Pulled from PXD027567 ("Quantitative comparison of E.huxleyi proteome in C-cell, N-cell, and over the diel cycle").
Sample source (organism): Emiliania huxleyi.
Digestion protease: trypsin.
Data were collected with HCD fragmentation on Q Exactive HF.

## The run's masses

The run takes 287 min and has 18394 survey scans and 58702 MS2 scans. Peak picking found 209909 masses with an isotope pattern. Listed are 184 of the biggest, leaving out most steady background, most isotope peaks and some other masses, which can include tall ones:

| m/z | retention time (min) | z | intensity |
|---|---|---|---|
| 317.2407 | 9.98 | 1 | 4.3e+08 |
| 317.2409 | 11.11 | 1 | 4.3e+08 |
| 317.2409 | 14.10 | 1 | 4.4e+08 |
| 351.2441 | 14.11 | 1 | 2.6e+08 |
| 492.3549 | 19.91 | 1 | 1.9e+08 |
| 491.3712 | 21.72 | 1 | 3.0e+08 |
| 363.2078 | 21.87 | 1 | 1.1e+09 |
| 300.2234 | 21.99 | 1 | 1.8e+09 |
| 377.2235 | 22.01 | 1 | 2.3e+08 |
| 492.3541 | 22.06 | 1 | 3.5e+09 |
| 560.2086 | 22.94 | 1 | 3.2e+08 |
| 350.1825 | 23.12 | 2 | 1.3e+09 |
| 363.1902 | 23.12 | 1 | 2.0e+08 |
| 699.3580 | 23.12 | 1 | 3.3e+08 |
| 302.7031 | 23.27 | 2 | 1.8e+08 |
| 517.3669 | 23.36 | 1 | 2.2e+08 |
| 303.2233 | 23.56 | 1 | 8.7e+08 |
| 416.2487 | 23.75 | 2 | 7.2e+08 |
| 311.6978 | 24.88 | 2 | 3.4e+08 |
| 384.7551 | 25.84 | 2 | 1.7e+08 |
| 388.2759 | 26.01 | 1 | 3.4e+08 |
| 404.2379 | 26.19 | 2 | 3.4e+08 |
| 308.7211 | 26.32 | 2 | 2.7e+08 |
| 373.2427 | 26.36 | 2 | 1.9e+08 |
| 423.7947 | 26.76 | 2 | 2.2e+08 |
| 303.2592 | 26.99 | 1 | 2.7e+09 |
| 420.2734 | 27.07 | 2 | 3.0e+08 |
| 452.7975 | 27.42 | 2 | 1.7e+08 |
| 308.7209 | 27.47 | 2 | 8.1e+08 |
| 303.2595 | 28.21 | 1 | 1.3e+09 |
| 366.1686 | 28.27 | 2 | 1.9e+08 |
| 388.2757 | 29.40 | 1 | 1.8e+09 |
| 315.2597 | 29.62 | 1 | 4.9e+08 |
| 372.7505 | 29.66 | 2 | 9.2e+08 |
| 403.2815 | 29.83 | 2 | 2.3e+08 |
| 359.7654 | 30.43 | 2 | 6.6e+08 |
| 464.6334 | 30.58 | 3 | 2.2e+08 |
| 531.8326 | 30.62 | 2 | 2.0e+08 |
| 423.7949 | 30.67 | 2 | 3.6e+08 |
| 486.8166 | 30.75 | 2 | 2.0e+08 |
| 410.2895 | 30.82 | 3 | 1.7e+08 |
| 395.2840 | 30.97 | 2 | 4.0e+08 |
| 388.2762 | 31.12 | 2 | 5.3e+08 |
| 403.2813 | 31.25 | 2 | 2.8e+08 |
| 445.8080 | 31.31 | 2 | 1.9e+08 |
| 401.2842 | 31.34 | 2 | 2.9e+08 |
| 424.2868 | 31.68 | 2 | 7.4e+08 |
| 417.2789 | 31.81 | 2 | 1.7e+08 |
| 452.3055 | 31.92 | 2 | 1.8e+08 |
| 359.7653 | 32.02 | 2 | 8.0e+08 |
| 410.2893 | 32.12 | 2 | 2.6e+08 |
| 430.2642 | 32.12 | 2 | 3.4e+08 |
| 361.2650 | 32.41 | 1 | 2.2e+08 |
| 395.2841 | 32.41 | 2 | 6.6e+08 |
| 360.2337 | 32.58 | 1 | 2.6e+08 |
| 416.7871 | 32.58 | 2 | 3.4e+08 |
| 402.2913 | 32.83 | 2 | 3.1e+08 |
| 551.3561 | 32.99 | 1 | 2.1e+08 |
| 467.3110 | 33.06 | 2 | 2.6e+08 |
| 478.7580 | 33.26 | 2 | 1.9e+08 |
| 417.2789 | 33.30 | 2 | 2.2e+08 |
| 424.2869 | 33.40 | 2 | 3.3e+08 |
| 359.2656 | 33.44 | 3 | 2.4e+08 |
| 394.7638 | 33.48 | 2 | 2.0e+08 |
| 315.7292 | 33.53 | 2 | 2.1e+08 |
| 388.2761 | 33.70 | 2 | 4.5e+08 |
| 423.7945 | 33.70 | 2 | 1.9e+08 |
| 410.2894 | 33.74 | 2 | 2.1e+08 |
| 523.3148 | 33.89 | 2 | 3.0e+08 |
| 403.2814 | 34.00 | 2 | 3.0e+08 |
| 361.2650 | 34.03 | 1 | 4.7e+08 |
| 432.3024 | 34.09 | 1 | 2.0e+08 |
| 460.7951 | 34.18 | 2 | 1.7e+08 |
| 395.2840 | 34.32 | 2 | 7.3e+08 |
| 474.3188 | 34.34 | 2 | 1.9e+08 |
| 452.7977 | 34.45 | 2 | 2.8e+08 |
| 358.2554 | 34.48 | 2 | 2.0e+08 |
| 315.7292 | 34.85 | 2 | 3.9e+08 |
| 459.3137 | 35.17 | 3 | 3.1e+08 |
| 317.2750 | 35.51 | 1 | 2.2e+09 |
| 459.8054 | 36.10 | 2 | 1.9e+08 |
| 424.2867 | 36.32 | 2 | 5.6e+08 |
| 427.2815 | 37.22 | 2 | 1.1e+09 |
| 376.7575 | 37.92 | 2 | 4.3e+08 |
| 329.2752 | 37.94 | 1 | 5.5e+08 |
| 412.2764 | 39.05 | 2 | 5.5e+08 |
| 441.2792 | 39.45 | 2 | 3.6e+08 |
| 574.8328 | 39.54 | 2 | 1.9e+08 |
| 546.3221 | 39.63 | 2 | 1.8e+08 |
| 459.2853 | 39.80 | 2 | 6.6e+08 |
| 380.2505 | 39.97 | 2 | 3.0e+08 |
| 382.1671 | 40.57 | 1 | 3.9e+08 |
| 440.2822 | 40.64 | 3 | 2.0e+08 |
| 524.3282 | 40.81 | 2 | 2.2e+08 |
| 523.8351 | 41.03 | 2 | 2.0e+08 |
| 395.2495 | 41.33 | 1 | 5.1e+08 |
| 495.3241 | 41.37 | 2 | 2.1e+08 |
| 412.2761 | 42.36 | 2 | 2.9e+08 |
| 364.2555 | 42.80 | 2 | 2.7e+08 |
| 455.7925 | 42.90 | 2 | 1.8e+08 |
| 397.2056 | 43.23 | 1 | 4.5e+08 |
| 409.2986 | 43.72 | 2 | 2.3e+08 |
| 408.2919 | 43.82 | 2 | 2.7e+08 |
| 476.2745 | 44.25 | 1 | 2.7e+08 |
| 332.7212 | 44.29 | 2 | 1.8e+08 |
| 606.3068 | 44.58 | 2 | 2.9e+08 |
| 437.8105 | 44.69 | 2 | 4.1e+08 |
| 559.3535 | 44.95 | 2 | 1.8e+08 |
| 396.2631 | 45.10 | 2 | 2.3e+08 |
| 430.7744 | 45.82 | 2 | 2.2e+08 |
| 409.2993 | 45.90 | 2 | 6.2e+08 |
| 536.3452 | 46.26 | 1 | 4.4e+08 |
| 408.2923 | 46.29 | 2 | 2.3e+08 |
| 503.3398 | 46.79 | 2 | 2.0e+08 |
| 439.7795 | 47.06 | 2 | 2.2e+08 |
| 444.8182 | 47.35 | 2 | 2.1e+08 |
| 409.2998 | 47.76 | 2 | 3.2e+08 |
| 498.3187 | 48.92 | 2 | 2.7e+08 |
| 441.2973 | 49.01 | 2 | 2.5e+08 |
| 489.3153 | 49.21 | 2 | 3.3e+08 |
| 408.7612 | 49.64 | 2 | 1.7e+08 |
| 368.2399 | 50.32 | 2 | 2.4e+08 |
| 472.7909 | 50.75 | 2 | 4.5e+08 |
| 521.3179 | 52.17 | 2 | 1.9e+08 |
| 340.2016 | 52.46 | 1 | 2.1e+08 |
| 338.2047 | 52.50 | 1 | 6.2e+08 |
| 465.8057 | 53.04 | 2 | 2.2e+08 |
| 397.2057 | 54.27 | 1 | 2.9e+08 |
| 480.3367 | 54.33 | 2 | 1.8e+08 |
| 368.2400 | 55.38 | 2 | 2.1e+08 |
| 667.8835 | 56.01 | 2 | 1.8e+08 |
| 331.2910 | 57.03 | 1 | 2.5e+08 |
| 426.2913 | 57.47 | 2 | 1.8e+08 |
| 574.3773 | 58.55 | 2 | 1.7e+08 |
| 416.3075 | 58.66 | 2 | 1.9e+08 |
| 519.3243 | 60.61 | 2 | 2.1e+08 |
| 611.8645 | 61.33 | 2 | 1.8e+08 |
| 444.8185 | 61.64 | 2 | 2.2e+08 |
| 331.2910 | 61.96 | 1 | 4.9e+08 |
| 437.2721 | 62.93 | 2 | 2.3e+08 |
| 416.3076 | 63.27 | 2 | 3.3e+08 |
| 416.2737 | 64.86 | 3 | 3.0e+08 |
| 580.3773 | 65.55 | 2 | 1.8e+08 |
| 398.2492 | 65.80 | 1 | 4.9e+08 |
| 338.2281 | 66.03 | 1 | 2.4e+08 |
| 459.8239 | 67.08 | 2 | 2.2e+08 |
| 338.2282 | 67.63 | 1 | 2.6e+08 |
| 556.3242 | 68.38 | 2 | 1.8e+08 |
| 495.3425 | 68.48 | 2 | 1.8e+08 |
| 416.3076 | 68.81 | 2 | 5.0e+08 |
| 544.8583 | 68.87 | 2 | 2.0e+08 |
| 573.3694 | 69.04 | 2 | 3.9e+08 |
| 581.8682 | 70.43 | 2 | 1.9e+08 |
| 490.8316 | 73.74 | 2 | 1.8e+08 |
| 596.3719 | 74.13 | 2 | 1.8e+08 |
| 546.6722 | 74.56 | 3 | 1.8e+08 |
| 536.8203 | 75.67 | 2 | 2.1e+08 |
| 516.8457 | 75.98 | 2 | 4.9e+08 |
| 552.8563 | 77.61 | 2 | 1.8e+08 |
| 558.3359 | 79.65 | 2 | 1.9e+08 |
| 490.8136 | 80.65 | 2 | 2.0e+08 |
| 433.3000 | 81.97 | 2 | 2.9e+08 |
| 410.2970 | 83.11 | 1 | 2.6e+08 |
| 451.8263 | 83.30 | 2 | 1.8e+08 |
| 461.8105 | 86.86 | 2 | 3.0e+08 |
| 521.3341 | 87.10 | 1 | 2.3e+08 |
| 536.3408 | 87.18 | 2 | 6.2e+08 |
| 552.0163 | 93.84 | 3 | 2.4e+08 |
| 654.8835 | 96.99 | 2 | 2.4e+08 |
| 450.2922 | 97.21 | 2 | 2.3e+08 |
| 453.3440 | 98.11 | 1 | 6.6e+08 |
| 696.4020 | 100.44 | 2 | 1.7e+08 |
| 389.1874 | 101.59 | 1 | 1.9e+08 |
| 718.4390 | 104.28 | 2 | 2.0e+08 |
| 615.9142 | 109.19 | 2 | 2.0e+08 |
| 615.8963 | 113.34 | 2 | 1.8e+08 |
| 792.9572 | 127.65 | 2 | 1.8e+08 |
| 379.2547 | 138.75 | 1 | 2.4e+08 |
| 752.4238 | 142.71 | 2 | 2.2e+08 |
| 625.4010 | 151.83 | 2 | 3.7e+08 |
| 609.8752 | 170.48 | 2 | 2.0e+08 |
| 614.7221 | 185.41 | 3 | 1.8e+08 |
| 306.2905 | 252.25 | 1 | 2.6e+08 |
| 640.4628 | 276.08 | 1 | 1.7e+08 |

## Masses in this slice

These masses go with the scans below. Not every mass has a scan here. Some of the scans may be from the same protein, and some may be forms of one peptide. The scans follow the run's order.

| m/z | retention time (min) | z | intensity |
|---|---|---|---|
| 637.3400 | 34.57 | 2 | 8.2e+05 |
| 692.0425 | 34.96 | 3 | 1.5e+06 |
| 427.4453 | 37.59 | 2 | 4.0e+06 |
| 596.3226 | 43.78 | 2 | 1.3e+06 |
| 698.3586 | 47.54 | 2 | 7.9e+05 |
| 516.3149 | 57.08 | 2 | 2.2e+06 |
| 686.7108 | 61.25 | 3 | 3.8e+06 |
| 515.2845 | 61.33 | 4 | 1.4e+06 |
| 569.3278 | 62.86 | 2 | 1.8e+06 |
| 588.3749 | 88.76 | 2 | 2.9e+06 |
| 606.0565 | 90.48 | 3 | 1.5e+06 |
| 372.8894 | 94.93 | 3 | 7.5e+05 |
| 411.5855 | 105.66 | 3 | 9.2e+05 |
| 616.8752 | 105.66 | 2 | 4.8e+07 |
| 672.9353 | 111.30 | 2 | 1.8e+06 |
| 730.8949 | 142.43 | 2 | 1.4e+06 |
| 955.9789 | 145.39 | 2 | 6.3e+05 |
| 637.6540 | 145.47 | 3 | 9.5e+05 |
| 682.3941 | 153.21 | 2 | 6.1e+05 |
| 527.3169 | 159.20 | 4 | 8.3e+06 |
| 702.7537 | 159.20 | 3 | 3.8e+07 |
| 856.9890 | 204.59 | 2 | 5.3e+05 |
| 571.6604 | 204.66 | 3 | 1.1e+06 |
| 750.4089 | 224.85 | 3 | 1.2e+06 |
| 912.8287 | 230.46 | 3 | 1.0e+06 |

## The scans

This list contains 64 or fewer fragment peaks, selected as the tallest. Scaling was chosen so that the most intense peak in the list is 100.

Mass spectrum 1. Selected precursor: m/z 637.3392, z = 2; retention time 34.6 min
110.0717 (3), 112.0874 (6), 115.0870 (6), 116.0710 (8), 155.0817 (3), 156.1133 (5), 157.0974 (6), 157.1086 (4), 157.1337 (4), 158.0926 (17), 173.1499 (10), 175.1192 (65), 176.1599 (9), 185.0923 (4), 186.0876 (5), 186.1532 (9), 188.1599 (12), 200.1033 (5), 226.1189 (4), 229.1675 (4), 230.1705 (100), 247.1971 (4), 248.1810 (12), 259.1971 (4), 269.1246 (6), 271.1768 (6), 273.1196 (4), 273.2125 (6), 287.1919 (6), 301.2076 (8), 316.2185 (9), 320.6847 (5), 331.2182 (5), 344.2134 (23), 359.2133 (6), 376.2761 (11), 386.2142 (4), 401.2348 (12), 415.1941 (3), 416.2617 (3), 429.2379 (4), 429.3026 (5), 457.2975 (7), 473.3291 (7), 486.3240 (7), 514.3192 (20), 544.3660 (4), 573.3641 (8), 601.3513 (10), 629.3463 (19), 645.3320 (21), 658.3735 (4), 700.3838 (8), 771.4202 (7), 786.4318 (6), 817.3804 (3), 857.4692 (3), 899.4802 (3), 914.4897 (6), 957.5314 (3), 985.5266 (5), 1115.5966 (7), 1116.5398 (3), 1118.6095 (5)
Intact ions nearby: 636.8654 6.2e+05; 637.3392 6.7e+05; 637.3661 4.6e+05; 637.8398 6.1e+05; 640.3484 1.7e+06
Shortlist: {"(tmt)-NLGDAAAGAER": "almost certain"}
Marked peaks:
230.17: tag ion
175.12: y1
344.21: b1
645.33: y7
514.32: b3
629.35: b4
158.09: y1-NH3
601.35: a4
316.22: a1
700.38: b5
486.32: a3
457.30: b2
771.42: b6
112.09: imm(R-NH3)
200.10: AAG internal
429.30: a2
157.11: y1-H2O
899.48: b8
415.19: y4-NH3
817.38: y9

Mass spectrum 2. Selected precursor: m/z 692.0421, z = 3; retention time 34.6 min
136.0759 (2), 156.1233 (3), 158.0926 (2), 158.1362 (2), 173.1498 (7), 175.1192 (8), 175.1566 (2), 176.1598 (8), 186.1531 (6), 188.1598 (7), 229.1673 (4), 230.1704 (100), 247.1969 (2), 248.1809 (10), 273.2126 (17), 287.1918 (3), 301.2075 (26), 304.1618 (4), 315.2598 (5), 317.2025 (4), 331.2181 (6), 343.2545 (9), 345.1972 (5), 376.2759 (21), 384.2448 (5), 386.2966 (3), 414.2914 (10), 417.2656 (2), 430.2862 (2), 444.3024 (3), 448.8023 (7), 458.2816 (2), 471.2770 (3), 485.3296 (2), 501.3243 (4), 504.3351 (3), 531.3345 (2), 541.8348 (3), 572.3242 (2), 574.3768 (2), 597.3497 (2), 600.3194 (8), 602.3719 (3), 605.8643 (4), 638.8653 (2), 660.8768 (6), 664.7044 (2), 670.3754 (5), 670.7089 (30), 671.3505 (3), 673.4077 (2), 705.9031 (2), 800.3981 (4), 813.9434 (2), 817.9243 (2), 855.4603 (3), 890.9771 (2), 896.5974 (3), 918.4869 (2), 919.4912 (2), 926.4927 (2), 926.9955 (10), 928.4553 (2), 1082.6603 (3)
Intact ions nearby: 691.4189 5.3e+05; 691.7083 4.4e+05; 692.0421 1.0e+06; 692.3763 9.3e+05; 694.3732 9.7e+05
Shortlist: {"(tmt)-AM(ox)SEAEQGEYK(tmt)K(tmt)": "almost certain"}
Marked peaks:
230.17: tag ion
670.71: precursor-CH4SO+++
301.21: b1
376.28: y1
273.21: a1
600.32: b4-CH4SO
448.80: y3++
384.24: b2-CH4SO
800.40: b6-CH4SO
605.86: y6++
471.28: b3-CH4SO
896.60: y3
1082.66: y5
541.83: y5++
136.08: imm(Y)
705.90: y8++
597.35: y6-NH3++
813.94: y10++
928.46: b7-CH4SO

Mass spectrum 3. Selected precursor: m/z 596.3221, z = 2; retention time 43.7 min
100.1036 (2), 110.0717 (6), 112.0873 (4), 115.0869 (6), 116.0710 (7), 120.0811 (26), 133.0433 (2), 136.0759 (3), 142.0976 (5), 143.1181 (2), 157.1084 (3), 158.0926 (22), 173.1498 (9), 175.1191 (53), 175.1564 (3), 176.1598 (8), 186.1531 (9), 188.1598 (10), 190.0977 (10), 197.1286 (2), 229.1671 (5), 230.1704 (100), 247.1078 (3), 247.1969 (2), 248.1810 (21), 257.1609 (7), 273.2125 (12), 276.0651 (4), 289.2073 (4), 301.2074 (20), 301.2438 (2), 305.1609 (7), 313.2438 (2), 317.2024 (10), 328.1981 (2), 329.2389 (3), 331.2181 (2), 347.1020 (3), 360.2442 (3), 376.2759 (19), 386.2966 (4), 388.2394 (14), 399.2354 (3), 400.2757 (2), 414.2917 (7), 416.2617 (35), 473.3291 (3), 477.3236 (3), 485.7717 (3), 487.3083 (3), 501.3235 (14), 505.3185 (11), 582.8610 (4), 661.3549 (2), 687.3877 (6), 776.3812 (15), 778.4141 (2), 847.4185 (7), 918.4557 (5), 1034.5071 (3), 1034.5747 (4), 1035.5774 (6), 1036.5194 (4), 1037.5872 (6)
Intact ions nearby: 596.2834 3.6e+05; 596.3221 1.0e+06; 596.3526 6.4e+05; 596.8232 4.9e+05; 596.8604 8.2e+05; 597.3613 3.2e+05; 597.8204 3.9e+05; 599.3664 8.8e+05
Shortlist: {"(tmt)-SALC(cam)DAAVR": "almost certain"}
Marked peaks:
230.17: tag ion
175.12: y1
416.26: y4
158.09: y1-NH3
776.38: b5
501.32: b3
388.24: b2
317.20: b1
257.16: y2-NH3
847.42: b6
918.46: b7
112.09: imm(R-NH3)
289.21: a1
360.24: a2
157.11: y1-H2O
347.10: C(cam)DA internal
473.33: a3
399.24: y4-NH3
661.35: b4
133.04: imm(C(cam))
328.20: y3-NH3

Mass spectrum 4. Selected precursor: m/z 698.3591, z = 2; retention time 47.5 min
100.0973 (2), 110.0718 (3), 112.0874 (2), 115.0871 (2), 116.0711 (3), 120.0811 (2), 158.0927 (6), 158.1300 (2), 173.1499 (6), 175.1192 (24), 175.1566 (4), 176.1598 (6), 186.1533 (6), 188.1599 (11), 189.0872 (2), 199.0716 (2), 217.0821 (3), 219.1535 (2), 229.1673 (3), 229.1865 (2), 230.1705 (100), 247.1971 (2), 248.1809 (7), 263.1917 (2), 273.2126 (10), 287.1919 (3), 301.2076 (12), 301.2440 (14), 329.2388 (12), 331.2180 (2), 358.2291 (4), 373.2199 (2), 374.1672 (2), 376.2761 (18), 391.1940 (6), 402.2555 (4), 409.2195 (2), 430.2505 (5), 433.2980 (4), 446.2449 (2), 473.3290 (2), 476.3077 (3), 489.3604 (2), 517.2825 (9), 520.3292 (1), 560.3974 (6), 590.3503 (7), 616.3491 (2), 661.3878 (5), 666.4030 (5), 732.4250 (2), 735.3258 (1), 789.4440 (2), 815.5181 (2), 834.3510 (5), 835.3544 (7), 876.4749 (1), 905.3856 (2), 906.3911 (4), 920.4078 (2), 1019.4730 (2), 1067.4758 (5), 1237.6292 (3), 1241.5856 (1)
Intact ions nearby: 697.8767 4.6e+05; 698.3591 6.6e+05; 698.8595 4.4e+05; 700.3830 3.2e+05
Shortlist: {"(tmt)-VFNAAGSESER": "almost certain"}
Marked peaks:
230.17: tag ion
175.12: y1
301.24: a1
329.24: b1
590.35: b3
391.19: y3
158.09: y1-NH3
661.39: b4
1067.48: y10
476.31: b2
920.41: y9
112.09: imm(R-NH3)
120.08: imm(F)
732.43: b5
789.44: b6
374.17: y3-NH3
876.47: b7
735.33: y7

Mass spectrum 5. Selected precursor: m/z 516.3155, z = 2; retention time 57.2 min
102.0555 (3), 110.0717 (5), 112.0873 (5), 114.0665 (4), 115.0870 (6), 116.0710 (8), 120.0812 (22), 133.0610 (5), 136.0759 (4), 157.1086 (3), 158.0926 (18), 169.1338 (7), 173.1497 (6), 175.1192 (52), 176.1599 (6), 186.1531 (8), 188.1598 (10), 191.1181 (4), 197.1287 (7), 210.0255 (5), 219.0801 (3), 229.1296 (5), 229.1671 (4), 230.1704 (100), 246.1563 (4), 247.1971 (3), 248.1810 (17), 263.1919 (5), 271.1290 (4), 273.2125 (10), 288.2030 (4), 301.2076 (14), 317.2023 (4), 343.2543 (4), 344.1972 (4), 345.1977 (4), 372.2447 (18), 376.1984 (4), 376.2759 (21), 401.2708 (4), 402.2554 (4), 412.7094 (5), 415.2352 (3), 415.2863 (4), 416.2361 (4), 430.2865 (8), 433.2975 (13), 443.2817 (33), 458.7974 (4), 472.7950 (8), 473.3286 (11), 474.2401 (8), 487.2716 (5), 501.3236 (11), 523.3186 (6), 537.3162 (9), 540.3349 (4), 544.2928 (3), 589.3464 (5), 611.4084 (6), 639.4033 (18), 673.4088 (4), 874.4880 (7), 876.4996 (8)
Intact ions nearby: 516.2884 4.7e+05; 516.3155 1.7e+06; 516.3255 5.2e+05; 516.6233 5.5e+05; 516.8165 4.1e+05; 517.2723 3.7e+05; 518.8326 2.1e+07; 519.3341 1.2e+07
Shortlist: {"(tmt)-AAAPVFAR": "almost certain"}
Marked peaks:
230.17: tag ion
175.12: y1
443.28: b3
120.08: imm(F)
158.09: y1-NH3
372.24: b2
639.40: b5
301.21: b1
273.21: a1
611.41: a5
229.13: y2-NH3
112.09: imm(R-NH3)
589.35: y5
540.33: b4
376.20: y3-NH3
344.20: PVF internal
415.29: a3
246.16: y2
415.24: APVF internal
157.11: y1-H2O

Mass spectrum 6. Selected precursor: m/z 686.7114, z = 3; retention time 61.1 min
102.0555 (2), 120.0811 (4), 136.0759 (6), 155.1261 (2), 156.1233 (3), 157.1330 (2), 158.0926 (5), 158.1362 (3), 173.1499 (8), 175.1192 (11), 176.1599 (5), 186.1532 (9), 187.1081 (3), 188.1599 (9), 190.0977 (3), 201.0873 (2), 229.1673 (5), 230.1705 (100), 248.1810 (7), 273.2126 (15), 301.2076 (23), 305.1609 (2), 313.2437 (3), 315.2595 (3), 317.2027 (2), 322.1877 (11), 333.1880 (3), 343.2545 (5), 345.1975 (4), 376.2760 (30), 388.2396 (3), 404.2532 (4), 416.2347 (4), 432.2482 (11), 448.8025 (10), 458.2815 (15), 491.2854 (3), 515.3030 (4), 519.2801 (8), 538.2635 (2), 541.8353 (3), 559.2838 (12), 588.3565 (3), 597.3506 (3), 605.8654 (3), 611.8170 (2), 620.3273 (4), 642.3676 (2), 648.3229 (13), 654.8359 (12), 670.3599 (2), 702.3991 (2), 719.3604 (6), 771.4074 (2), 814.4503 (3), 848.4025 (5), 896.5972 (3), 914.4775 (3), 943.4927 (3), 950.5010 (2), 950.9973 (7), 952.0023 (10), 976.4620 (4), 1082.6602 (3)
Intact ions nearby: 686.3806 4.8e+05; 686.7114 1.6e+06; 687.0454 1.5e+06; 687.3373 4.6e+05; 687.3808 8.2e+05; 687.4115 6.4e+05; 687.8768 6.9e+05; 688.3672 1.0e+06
Compared with scan 2, this peptide measures about 15.99 Da lighter. Recurring here: that scan's b1, y1, y3, y3++, y5, y5++ and y6++.
Shortlist: {"(tmt)-AMSEAEQGEYK(tmt)K(tmt)": "almost certain"}
Marked peaks:
230.17: tag ion
376.28: y1
301.21: b1
273.21: a1
648.32: b4
432.25: b2
448.80: y3++
519.28: b3
719.36: b5
136.08: imm(Y)
848.40: b6
976.46: b7
620.33: a4
404.25: a2
541.84: y5++
597.35: y6-NH3++
1082.66: y5
896.60: y3
605.87: y6++
491.29: a3
102.06: imm(E)

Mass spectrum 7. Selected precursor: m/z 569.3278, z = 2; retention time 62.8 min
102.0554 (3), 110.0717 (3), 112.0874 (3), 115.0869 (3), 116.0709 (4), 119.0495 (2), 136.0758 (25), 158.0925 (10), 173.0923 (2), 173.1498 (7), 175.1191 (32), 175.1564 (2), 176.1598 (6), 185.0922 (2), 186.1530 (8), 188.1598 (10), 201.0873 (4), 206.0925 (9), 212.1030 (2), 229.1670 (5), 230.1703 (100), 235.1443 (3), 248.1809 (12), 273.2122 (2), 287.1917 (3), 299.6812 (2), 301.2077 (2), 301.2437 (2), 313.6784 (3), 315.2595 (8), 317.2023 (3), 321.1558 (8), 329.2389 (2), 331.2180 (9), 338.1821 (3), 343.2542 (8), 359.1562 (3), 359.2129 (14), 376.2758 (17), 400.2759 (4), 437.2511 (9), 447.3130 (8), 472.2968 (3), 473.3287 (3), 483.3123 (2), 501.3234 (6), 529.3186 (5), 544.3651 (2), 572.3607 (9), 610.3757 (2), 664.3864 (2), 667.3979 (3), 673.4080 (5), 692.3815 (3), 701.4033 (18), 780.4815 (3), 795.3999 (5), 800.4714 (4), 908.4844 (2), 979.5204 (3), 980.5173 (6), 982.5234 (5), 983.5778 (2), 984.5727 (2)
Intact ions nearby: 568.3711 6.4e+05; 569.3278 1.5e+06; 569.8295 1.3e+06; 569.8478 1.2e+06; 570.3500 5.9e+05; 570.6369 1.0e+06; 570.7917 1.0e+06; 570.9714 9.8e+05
Shortlist: {"(tmt)-IGTAEVYR": "almost certain"}
Marked peaks:
230.17: tag ion
175.12: y1
136.08: imm(Y)
701.40: b5
158.09: y1-NH3
572.36: b4
437.25: y3
315.26: a1
343.25: b1
321.16: y2-NH3
501.32: b3
673.41: a5
795.40: y7
800.47: b6
400.28: b2
473.33: a3
102.06: imm(E)
338.18: y2
112.09: imm(R-NH3)
359.16: GTAE internal
544.37: a4
483.31: b3-H2O

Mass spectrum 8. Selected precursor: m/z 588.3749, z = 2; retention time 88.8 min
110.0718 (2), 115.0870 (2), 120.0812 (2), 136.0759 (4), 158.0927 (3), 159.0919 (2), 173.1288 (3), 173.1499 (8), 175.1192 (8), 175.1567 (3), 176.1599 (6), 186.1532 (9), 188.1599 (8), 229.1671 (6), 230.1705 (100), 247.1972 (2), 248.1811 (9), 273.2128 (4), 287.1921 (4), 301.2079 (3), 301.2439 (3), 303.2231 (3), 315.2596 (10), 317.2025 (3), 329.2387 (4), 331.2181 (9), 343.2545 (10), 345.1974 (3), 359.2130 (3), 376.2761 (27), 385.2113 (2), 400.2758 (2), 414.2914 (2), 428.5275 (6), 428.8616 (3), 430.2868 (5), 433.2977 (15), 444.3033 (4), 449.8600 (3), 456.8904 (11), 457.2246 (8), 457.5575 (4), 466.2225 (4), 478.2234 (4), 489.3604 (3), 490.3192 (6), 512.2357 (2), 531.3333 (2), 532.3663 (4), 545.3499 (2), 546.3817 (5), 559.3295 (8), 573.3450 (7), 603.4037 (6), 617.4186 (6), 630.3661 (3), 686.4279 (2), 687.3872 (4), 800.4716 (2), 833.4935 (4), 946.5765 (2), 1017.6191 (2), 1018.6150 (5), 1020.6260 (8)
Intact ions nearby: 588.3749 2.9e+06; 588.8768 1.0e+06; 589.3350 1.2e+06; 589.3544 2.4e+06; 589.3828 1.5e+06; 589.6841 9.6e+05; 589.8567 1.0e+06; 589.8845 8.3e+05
Shortlist: {"(tmt)-LSEAGLK(tmt)": "highly likely"}
Marked peaks:
230.17: tag ion
376.28: y1
315.26: a1
343.25: b1
559.33: b3
617.42: y4
546.38: y3
430.29: b2
687.39: b5
833.49: y6
489.36: y2
630.37: b4
531.33: a3
800.47: b6

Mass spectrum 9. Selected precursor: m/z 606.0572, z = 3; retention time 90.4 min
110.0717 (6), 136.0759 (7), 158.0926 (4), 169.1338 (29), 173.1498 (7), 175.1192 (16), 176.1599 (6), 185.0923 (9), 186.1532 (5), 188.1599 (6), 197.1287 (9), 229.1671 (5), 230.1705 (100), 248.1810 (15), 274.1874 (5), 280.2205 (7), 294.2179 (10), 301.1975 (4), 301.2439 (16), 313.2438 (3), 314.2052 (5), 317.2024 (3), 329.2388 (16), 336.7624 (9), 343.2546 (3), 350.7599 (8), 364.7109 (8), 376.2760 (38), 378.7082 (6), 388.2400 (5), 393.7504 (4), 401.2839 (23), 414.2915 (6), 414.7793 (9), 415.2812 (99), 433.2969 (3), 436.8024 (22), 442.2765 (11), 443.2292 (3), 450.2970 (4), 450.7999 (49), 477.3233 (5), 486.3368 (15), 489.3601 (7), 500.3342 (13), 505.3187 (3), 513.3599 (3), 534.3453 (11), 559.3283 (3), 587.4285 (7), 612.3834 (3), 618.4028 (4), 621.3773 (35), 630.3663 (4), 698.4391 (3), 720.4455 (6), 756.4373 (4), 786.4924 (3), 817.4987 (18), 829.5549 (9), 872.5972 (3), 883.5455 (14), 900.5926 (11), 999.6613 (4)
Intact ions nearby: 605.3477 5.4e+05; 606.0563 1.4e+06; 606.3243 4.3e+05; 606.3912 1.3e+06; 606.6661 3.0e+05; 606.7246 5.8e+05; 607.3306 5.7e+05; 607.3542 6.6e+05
Shortlist: {"(tmt)-K(tmt)LEAVPVSGTK(tmt)": "almost certain"}
Marked peaks:
230.17: tag ion
415.28: b3++
450.80: b4++
376.28: y1
621.38: y4
169.13: VP-CO internal
817.50: y6
500.33: b5++
900.59: b4
534.35: y3
294.22: b1++
197.13: VP internal
829.55: b3
350.76: b2++
587.43: b1
720.45: y5
477.32: y2
999.66: b5
872.60: a4

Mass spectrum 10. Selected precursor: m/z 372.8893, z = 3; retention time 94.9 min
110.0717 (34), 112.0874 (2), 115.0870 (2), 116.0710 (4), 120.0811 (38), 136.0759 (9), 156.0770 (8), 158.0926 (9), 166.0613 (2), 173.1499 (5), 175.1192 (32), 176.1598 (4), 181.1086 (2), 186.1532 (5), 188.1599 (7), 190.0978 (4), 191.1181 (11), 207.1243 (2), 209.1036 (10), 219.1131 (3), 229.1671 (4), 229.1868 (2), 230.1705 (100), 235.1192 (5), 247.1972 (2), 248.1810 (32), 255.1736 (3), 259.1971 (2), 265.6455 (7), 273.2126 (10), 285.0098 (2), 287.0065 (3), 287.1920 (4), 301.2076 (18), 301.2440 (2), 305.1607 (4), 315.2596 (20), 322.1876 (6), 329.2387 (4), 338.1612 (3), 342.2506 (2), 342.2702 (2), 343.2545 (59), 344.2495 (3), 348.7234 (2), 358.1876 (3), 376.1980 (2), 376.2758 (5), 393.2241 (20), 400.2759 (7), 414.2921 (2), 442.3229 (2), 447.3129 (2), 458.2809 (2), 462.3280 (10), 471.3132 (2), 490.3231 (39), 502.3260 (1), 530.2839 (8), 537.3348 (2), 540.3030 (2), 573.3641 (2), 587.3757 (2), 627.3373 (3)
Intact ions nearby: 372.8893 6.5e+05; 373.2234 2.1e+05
Shortlist: {"(tmt)-LFPHAFR": "almost certain"}
Marked peaks:
230.17: tag ion
343.25: b1
490.32: b2
120.08: imm(F)
110.07: imm(H)
175.12: y1
393.22: y3
315.26: a1
191.12: AF-CO internal
462.33: a2
209.10: HA internal
158.09: y1-NH3
530.28: y4
265.65: y4++
322.19: y2
235.12: PH internal
305.16: y2-NH3
219.11: AF internal
627.34: y5
181.11: HA-CO internal
112.09: imm(R-NH3)
207.12: PH-CO internal
376.20: y3-NH3
587.38: b3

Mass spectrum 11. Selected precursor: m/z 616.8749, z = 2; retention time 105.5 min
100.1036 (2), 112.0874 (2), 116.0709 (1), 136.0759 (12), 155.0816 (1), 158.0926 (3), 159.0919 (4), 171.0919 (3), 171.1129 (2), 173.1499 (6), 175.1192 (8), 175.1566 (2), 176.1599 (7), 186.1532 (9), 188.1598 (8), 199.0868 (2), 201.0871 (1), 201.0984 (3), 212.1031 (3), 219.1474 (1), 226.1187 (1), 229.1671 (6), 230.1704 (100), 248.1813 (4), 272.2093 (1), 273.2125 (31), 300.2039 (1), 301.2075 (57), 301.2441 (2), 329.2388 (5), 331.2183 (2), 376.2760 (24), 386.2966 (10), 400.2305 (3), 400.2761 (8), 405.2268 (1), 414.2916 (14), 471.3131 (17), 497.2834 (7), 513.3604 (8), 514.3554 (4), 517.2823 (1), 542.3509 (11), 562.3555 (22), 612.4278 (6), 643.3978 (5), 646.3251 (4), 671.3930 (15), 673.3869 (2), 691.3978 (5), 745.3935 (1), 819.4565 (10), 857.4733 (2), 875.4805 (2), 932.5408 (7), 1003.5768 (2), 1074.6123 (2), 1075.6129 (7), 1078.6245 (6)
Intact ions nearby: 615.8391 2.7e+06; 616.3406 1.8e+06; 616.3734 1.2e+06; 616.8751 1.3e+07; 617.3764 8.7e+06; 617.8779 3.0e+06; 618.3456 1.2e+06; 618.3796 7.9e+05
Shortlist: {"(tmt)-AIGAEWK(tmt)": "almost certain"}
Marked peaks:
230.17: tag ion
301.21: b1
273.21: a1
376.28: y1
562.36: y2
471.31: b3
671.39: b5
414.29: b2
542.35: b4
819.46: y5
386.30: a2
932.54: y6
643.40: a5
691.40: y3
514.36: a4
159.09: imm(W)
857.47: b6
171.11: IG internal
673.39: y3-H2O
201.09: AE internal

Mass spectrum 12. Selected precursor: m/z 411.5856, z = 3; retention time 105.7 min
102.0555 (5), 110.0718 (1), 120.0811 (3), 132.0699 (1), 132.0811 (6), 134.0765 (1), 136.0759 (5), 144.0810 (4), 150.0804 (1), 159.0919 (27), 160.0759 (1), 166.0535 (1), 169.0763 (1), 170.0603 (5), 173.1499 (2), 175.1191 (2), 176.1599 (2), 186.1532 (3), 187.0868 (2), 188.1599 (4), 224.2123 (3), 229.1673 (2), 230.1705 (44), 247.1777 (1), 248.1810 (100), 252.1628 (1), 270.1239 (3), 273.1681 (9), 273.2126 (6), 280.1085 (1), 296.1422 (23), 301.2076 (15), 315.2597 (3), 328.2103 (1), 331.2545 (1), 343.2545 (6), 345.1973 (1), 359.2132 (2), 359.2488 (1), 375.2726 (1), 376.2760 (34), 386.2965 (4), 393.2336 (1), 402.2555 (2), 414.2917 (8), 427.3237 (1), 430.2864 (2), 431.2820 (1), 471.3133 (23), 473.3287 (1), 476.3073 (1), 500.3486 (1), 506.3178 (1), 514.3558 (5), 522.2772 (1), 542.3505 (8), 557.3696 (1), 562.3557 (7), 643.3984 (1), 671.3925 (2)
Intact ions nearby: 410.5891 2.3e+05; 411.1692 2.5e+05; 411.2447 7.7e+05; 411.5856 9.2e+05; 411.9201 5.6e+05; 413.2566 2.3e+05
The same neutral mass as scan 11, at another charge and at about the same time. Shared peaks include that scan's b1, b2, b3, b4, b5, y1 and y2.
Shortlist: {"(tmt)-AIGAEWK(tmt)": "almost certain"}
Marked peaks:
230.17: tag ion
376.28: y1
159.09: imm(W)
471.31: b3
301.21: b1
273.17: y2-NH3++
542.35: b4
414.29: b2
562.36: y2
273.21: a1
102.06: imm(E)
514.36: a4
386.30: a2
671.39: b5
643.40: a5
359.25: y1-NH3

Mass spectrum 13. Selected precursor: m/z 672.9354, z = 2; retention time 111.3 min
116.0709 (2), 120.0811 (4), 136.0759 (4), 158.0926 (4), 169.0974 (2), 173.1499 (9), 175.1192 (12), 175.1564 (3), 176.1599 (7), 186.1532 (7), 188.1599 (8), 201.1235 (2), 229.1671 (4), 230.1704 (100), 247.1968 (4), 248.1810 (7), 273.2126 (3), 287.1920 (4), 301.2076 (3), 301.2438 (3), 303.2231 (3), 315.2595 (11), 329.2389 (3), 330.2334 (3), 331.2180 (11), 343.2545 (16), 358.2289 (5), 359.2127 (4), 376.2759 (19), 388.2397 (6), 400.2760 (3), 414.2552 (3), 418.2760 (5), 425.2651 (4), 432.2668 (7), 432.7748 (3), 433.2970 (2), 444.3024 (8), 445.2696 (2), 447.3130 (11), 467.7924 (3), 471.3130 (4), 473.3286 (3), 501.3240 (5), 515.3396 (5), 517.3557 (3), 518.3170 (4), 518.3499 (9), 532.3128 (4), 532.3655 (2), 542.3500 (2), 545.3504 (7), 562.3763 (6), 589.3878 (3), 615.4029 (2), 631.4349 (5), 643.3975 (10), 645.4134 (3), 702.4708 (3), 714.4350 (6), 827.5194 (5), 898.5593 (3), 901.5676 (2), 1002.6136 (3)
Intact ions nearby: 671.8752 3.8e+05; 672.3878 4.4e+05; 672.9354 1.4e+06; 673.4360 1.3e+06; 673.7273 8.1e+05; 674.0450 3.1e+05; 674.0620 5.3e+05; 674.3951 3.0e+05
Shortlist: {"(tmt)-LTAQALAAK(tmt)": "almost certain"}
Marked peaks:
230.17: tag ion
376.28: y1
343.25: b1
315.26: a1
447.31: y2
643.40: b4
518.35: y3
444.30: b2
714.44: b5
501.32: y3-NH3
631.43: y4
515.34: b3
827.52: b6
702.47: y5
1002.61: y8
898.56: b7
901.57: y7
615.40: a4

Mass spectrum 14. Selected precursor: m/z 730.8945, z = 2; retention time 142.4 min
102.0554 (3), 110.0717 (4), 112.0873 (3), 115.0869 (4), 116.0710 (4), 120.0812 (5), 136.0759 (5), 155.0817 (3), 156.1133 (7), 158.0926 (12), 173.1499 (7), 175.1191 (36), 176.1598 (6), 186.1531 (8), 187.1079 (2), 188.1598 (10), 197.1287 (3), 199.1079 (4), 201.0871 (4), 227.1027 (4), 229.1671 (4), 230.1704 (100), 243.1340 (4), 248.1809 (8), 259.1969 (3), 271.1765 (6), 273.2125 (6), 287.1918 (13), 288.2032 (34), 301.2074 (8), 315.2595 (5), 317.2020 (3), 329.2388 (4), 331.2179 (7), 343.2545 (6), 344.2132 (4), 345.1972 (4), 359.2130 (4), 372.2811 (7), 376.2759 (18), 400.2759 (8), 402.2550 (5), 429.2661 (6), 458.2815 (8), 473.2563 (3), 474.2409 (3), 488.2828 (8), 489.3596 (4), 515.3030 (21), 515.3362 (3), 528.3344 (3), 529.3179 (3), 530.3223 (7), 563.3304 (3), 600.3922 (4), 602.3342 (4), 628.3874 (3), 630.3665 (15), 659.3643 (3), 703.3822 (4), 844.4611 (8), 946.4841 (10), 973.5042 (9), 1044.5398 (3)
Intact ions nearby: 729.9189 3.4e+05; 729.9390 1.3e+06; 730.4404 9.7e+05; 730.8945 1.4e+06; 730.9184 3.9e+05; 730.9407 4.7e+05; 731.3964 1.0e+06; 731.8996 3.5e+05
Shortlist: {"(tmt)-GLDSELEAEIR": "almost certain"}
Marked peaks:
230.17: tag ion
175.12: y1
288.20: y2
515.30: b3
287.19: b1
158.09: y1-NH3
946.48: y8
973.50: b7
400.28: b2
488.28: y4
844.46: b6
372.28: a2
271.18: y2-NH3
602.33: b4
112.09: imm(R-NH3)
1044.54: b8
259.20: a1
102.06: imm(E)

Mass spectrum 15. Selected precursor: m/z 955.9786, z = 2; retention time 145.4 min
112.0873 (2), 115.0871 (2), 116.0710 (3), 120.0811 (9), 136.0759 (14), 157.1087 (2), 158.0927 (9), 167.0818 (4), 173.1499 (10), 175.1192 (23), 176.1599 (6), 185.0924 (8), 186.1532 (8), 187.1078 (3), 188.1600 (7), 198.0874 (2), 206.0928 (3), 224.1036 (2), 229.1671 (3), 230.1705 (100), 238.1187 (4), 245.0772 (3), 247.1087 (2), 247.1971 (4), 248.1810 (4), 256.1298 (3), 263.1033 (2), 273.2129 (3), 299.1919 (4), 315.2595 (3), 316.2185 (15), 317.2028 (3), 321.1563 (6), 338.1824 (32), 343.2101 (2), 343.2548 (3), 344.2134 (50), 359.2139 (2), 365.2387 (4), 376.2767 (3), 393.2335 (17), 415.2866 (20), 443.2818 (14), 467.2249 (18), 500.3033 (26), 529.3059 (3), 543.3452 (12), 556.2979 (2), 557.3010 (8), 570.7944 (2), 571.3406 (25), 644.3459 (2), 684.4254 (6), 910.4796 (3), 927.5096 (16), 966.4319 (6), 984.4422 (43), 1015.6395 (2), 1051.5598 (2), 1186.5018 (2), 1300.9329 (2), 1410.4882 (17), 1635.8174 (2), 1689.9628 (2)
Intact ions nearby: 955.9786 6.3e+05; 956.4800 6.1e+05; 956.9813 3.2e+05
Shortlist: {"(tmt)-NVGALQDPSAFDEYR": "almost certain"}
Marked peaks:
230.17: tag ion
344.21: b1
984.44: y8
338.18: y2
500.30: b3
571.34: b4
175.12: y1
415.29: a2
467.22: y3
927.51: b7
316.22: a1
443.28: b2
136.08: imm(Y)
543.35: a4
158.09: y1-NH3
120.08: imm(F)
185.09: PS internal
321.16: y2-NH3
684.43: b5
966.43: y8-H2O
238.12: PSA-H2O internal
167.08: PS-H2O internal
245.08: DE internal
910.48: b7-NH3
256.13: PSA internal
112.09: imm(R-NH3)
263.10: FD internal
157.11: y1-H2O

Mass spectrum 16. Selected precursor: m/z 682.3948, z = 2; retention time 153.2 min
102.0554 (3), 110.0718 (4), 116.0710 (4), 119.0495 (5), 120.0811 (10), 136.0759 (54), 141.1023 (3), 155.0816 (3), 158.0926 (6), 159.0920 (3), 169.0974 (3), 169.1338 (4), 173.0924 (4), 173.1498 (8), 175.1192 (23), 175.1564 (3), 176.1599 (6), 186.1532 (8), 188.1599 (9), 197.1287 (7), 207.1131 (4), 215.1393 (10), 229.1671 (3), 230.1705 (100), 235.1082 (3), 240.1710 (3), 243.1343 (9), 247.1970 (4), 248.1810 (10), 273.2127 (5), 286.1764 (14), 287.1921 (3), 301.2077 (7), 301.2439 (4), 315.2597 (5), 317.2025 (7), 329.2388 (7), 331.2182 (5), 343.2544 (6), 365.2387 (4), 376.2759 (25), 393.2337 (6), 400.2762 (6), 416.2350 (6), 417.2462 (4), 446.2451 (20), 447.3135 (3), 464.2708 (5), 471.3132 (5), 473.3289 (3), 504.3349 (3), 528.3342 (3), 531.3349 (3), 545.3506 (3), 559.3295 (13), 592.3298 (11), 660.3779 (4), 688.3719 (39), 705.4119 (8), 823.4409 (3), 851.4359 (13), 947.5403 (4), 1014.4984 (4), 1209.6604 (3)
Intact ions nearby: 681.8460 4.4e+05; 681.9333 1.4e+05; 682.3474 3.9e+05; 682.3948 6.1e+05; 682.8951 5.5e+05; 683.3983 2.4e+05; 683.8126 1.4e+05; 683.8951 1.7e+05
Shortlist: {"(tmt)-YAQLIELER": "more likely than not"}
Marked peaks:
230.17: tag ion
136.08: imm(Y)
175.12: y1
592.33: b3
705.41: b4
393.23: b1
158.09: y1-NH3
464.27: b2
947.54: b6
365.24: a1
417.25: y3
102.06: imm(E)

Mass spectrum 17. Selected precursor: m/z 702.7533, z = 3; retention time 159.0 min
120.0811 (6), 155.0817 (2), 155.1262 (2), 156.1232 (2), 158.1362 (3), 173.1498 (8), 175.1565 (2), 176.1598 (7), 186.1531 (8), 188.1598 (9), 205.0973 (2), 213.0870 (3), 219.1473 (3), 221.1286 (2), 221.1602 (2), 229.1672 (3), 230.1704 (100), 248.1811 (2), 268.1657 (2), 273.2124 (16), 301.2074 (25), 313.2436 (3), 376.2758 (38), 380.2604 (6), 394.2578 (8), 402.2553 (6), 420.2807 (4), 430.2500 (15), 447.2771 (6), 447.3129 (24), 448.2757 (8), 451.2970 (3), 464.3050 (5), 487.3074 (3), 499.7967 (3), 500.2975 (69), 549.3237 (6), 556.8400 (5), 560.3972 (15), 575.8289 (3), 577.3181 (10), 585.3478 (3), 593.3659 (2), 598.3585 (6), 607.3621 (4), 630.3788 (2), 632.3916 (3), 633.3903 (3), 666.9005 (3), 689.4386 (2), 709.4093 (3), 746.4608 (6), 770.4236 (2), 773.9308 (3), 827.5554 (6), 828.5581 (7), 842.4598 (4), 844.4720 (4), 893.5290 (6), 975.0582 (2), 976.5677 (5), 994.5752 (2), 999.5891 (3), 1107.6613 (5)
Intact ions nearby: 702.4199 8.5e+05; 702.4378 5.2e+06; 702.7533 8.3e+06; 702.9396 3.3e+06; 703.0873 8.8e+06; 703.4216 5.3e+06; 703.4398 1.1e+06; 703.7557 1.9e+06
Shortlist: {"(tmt)-AEK(tmt)PDLTFGELAK(tmt)": "almost certain"}
Marked peaks:
230.17: tag ion
500.30: b5++
376.28: y1
301.21: b1
447.31: y2
273.21: a1
430.25: b2
560.40: y3
394.26: b3++
746.46: y5
598.36: b7-H2O++
120.08: imm(F)
402.26: a2
893.53: y6
1107.66: y8
976.57: y7-H2O
556.84: b6++
607.36: b7++
709.41: b9++
999.59: b5
213.09: PD internal
773.93: b10++
487.31: EK(tmt) internal
689.44: y4
205.10: FG internal
994.58: y7

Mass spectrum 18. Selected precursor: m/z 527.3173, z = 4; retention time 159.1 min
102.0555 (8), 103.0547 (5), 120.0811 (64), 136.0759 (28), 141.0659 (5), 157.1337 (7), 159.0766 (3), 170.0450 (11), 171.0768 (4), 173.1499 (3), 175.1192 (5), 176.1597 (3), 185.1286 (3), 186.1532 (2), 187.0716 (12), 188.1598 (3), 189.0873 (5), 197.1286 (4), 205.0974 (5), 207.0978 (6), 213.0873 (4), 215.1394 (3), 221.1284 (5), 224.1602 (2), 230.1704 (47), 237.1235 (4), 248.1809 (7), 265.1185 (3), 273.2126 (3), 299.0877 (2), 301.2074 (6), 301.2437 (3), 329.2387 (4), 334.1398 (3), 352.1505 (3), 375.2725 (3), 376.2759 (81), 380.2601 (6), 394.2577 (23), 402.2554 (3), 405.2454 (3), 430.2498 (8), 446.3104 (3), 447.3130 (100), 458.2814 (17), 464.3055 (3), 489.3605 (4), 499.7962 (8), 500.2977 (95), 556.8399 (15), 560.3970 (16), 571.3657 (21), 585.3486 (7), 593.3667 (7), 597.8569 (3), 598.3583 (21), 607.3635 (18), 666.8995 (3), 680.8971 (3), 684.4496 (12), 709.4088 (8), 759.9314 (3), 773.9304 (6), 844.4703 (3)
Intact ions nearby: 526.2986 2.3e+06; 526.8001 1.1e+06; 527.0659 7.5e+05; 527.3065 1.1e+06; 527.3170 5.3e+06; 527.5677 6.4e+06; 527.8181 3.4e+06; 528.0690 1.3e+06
Same neutral mass as scan 17, at another charge and at about the same time. Recurring here: that scan's b5++, b6++, b7++, b9++, b10++, y1, y2 and y3.
Shortlist: {"(tmt)-AEK(tmt)PDLTFGELAK(tmt)": "almost certain"}
Marked peaks:
447.31: y2
500.30: b5++
376.28: y1
120.08: imm(F)
230.17: tag ion
394.26: b3++
598.36: b7-H2O++
607.36: b7++
560.40: y3
556.84: b6++
187.07: GE internal
709.41: b9++
102.06: imm(E)
430.25: b2
157.13: LA-CO internal
301.21: b1
773.93: b10++
205.10: FG internal
197.13: LT-H2O internal
213.09: PD internal
273.21: a1
680.90: b8++
159.08: GE-CO internal
215.14: LT internal
334.14: FGE internal
402.26: a2
185.13: LA internal
224.16: y2++

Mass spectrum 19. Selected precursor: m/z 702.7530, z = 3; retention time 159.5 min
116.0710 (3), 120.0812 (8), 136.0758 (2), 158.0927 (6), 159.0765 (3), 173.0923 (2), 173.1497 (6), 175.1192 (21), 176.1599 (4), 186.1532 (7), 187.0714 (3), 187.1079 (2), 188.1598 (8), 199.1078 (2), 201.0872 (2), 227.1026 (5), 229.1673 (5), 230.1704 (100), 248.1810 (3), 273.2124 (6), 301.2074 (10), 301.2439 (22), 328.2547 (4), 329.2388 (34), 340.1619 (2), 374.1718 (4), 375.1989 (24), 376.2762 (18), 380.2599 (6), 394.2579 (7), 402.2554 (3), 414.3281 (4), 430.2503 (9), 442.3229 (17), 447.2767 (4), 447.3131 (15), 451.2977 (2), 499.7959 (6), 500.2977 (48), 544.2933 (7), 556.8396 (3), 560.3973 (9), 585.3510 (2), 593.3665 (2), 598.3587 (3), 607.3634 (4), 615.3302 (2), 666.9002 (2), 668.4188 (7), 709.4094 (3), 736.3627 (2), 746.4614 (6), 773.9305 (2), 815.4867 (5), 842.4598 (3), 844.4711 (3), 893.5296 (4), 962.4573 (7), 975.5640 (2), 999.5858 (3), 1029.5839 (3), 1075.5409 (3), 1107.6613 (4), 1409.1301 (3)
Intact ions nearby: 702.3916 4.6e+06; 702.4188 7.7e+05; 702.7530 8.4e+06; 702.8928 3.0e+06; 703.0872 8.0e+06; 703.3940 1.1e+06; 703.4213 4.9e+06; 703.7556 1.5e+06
Same precursor as scan 17. Recurring here: scan 17's b9++, b10++, y1, y2, y3, y5, y6 and y8.
Shortlist: {"(tmt)-AEK(tmt)PDLTFGELAK(tmt)": "almost certain"}
Marked peaks:
230.17: tag ion
500.30: b5++
376.28: y1
447.31: y2
301.21: b1
430.25: b2
560.40: y3
120.08: imm(F)
394.26: b3++
746.46: y5
273.21: a1
607.36: b7++
1107.66: y8
893.53: y6
598.36: b7-H2O++
556.84: b6++
999.59: b5
402.26: a2
709.41: b9++
773.93: b10++

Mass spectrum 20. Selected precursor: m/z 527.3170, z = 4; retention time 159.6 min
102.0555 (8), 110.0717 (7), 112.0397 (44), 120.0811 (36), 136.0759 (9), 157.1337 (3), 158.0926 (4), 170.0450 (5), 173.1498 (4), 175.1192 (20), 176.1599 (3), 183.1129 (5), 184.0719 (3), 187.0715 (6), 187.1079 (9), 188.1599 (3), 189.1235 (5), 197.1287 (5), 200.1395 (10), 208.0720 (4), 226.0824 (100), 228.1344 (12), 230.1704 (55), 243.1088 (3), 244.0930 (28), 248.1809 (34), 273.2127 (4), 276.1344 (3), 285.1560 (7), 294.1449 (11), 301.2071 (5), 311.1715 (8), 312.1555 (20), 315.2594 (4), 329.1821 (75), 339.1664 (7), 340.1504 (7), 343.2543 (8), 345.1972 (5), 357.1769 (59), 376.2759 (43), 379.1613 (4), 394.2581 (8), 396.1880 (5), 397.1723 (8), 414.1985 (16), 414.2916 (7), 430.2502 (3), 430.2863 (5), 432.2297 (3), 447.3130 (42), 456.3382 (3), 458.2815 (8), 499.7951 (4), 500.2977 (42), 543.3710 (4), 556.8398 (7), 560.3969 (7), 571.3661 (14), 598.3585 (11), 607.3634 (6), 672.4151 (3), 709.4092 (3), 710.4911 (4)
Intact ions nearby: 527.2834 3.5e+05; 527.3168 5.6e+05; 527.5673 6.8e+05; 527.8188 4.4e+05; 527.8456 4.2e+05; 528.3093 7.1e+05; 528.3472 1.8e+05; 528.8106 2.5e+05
Same neutral mass as scan 17, at another charge. Recurring here: scan 17's b3++, b5++, b6++, b7++, b9++, y1, y2 and y3.
Shortlist: {"(tmt)-AEK(tmt)PDLTFGELAK(tmt)": "almost certain"}
Marked peaks:
230.17: tag ion
376.28: y1
500.30: b5++
447.31: y2
120.08: imm(F)
598.36: b7-H2O++
394.26: b3++
102.06: imm(E)
556.84: b6++
560.40: y3
607.36: b7++
301.21: b1
430.29: y2-NH3
273.21: a1
543.37: y3-NH3
709.41: b9++
672.42: y4-NH3
430.25: b2

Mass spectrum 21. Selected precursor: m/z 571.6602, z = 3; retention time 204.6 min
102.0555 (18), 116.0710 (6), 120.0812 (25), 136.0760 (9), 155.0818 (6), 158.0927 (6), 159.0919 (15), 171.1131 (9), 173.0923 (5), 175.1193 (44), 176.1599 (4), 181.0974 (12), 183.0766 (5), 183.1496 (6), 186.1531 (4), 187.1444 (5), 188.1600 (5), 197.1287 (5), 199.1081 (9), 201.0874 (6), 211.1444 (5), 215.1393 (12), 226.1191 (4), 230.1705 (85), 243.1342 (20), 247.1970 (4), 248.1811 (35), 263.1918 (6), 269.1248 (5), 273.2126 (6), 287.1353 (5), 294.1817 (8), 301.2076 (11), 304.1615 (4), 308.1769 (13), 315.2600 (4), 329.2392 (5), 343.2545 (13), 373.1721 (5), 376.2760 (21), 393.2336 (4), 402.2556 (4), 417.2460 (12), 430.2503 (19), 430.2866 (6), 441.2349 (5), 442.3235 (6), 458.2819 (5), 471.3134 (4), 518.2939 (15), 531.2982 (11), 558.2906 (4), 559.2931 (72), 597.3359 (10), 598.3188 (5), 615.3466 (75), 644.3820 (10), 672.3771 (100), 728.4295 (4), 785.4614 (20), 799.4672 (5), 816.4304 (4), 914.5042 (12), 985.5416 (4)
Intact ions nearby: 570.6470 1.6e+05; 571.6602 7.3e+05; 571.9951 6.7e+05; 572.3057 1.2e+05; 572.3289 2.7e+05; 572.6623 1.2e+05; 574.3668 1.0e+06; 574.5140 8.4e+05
Shortlist: {"(tmt)-AEELIEALPTLER": "almost certain"}
Marked peaks:
672.38: b4
230.17: tag ion
615.35: y5
559.29: b3
175.12: y1
243.13: EL internal
785.46: b5
430.25: b2
102.06: imm(E)
518.29: y4
308.18: y5++
181.10: PT-H2O internal
914.50: b6
215.14: TL internal
417.25: y3
531.30: a3
301.21: b1
644.38: a4
597.34: y5-H2O
199.11: PT internal
171.11: PT-CO internal
183.15: LP-CO internal
158.09: y1-NH3
273.21: a1
201.09: EA internal
173.09: EA-CO internal
799.47: y7
441.23: PTLE internal
211.14: LP internal
187.14: TL-CO internal
598.32: y5-NH3
197.13: TL-H2O internal
287.14: y2-NH3
183.08: EA-H2O internal
304.16: y2
985.54: b7
402.26: a2
728.43: y6

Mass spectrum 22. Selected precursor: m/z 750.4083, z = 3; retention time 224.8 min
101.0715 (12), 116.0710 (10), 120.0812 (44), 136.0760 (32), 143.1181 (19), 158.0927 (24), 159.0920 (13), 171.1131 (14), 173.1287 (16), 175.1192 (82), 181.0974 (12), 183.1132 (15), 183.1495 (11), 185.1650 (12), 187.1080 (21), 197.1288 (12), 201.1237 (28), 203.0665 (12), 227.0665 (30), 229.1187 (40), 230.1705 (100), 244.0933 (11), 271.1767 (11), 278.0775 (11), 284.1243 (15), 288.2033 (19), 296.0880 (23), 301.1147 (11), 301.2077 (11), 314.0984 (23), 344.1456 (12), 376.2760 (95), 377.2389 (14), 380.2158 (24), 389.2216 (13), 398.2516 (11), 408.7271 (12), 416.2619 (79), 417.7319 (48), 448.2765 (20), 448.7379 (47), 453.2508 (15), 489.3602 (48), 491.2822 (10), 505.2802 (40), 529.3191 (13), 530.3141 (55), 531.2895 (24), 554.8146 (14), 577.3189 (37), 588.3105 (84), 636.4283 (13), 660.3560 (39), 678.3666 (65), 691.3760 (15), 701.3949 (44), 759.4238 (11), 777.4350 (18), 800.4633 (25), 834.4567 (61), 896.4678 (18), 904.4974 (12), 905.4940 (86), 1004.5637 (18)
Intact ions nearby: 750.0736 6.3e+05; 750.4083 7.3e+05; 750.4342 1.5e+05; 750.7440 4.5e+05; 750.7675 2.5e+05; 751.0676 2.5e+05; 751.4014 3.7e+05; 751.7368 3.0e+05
Shortlist: {"(tmt)-FAETVGAVEDSLVIGDQIR selected as M+1": "almost certain"}
Marked peaks:
230.17: tag ion
905.49: b7
588.31: y5
175.12: y1
416.26: y3
678.37: b4
834.46: b6
120.08: imm(F)
701.39: y6
229.12: VE internal
660.36: b4-H2O
577.32: b3
201.12: TV internal
800.46: y7
531.29: y4
158.09: y1-NH3
448.28: b2
288.20: y2
143.12: AV-CO internal
1004.56: b8
777.44: b5
173.13: TV-CO internal
183.11: TV-H2O internal
171.11: AV internal
377.24: b1
344.15: VED internal
101.07: imm(Q)
203.07: DS internal
301.11: GDQ internal
398.25: y3-H2O
271.18: y2-NH3
244.09: DQ internal
759.42: b5-H2O

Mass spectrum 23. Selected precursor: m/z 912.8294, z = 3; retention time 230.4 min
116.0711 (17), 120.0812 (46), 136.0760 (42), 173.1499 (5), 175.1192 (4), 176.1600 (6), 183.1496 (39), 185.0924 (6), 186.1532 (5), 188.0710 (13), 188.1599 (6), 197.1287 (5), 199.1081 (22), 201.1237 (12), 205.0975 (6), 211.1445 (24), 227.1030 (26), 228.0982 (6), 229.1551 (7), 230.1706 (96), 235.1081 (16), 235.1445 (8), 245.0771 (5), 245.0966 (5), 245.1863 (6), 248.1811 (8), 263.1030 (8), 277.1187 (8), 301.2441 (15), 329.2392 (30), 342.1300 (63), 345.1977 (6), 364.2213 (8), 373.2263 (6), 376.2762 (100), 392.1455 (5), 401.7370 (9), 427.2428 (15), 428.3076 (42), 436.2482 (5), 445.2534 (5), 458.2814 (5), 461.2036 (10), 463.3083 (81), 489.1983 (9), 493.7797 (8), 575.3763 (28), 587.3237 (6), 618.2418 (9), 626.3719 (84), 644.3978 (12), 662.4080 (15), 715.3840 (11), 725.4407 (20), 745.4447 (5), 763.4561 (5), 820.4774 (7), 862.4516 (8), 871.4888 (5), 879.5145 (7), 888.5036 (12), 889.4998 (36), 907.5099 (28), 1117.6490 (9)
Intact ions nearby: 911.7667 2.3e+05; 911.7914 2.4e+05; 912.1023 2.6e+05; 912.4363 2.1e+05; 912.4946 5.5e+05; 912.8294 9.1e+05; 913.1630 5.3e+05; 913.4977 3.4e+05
Shortlist: {"(tmt)-VVFSTGSPLLPEDFEYVYSK(tmt) selected as M+1": "almost certain"}
Marked peaks:
376.28: y1
230.17: tag ion
626.37: y3
463.31: y2
342.13: PED internal
120.08: imm(F)
136.08: imm(Y)
428.31: b2
183.15: PL-CO internal
889.50: b7-H2O
329.24: b1
907.51: b7
575.38: b3
227.10: PE internal
211.14: PL internal
199.11: PE-CO internal
725.44: y4
235.11: FS internal
301.24: a1
662.41: b4
888.50: y5
644.40: b4-H2O
618.24: PEDFE internal
489.20: PEDF internal
1117.65: b9
277.12: FE internal
263.10: DF internal
820.48: b6
879.51: a7
185.09: SP internal
392.15: EDF internal
763.46: b5
745.44: b5-H2O
245.08: ED internal

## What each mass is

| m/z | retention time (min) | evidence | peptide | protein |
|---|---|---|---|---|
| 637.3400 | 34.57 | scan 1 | (tmt)-NLGDAAAGAER | Uncharacterized protein (R1EZJ1) |
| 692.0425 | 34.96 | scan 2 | (tmt)-AM(ox)SEAEQGEYK(tmt)K(tmt) | HMG box domain-containing protein (R1DZR0) |
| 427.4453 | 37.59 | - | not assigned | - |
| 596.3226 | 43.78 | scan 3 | (tmt)-SALC(cam)DAAVR | Uncharacterized protein (R1EZJ1) |
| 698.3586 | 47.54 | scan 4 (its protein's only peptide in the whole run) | (tmt)-VFNAAGSESER | GOLD domain-containing protein (R1D2X2) (rests on one peptide) |
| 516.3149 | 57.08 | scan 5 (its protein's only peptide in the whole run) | (tmt)-AAAPVFAR | ABC transporter (R1CG22) (rests on one peptide) |
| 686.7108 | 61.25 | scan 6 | (tmt)-AMSEAEQGEYK(tmt)K(tmt) | HMG box domain-containing protein (R1DZR0) |
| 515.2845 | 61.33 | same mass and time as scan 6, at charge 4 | (tmt)-AMSEAEQGEYK(tmt)K(tmt) | HMG box domain-containing protein (R1DZR0) |
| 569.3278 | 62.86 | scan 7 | (tmt)-IGTAEVYR | Acetoacetyl-CoA synthetase (R1BH44) |
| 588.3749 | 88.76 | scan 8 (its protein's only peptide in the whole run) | (tmt)-LSEAGLK(tmt) | Mini-chromosome maintenance complex-binding protein (R1F9W1) (rests on one peptide) |
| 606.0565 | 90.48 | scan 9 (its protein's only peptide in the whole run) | (tmt)-K(tmt)LEAVPVSGTK(tmt) | PPIase cyclophilin-type domain-containing protein (A0A7S3WL66) (rests on one peptide) |
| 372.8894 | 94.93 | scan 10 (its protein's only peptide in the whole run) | (tmt)-LFPHAFR | Mitochondrial carrier protein (R1DD92) (rests on one peptide) |
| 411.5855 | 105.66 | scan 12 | (tmt)-AIGAEWK(tmt) | HMG box domain-containing protein (R1DZR0) |
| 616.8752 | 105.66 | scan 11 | (tmt)-AIGAEWK(tmt) | HMG box domain-containing protein (R1DZR0) |
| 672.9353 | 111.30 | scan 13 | (tmt)-LTAQALAAK(tmt) | Uncharacterized protein (R1EZJ1) |
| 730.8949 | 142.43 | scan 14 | (tmt)-GLDSELEAEIR | Acetoacetyl-CoA synthetase (R1BH44) |
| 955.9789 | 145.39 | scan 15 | (tmt)-NVGALQDPSAFDEYR | Acetoacetyl-CoA synthetase (R1BH44) |
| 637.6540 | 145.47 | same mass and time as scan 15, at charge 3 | (tmt)-NVGALQDPSAFDEYR | Acetoacetyl-CoA synthetase (R1BH44) |
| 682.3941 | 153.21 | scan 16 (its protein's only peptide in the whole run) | (tmt)-YAQLIELER (uncertain) | DUF2237 domain-containing protein (A0A7S3X8J5), if the peptide is right (rests on one peptide) |
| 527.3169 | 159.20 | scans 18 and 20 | (tmt)-AEK(tmt)PDLTFGELAK(tmt) | HMG box domain-containing protein (R1DZR0) |
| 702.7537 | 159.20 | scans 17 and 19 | (tmt)-AEK(tmt)PDLTFGELAK(tmt) | HMG box domain-containing protein (R1DZR0) |
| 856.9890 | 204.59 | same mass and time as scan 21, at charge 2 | (tmt)-AEELIEALPTLER | Acetoacetyl-CoA synthetase (R1BH44) |
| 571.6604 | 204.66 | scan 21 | (tmt)-AEELIEALPTLER | Acetoacetyl-CoA synthetase (R1BH44) |
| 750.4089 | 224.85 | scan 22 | (tmt)-FAETVGAVEDSLVIGDQIR selected as M+1 | Acetoacetyl-CoA synthetase (R1BH44) |
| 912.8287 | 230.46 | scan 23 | (tmt)-VVFSTGSPLLPEDFEYVYSK(tmt) selected as M+1 | Acetoacetyl-CoA synthetase (R1BH44) |

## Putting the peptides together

- Scans 1, 3 and 13: 3 peptides of Uncharacterized protein (EMIHUDRAFT_449962, R1EZJ1). These scans cover residues 9-37 of its 264 residues.
- Scans 2, 6, 11, 12, 17, 18, 19 and 20: 3 peptides of HMG box domain-containing protein (EMIHUDRAFT_208774, R1DZR0). These scans cover residues 37-68 of its 68 residues.
- Scans 7, 14, 15, 21, 22 and 23: 6 peptides of Acetoacetyl-CoA synthetase (EMIHUDRAFT_465551, R1BH44). These scans cover residues 253-265, 461-480, 607-633, 654-664 and 710-724 of its 731 residues.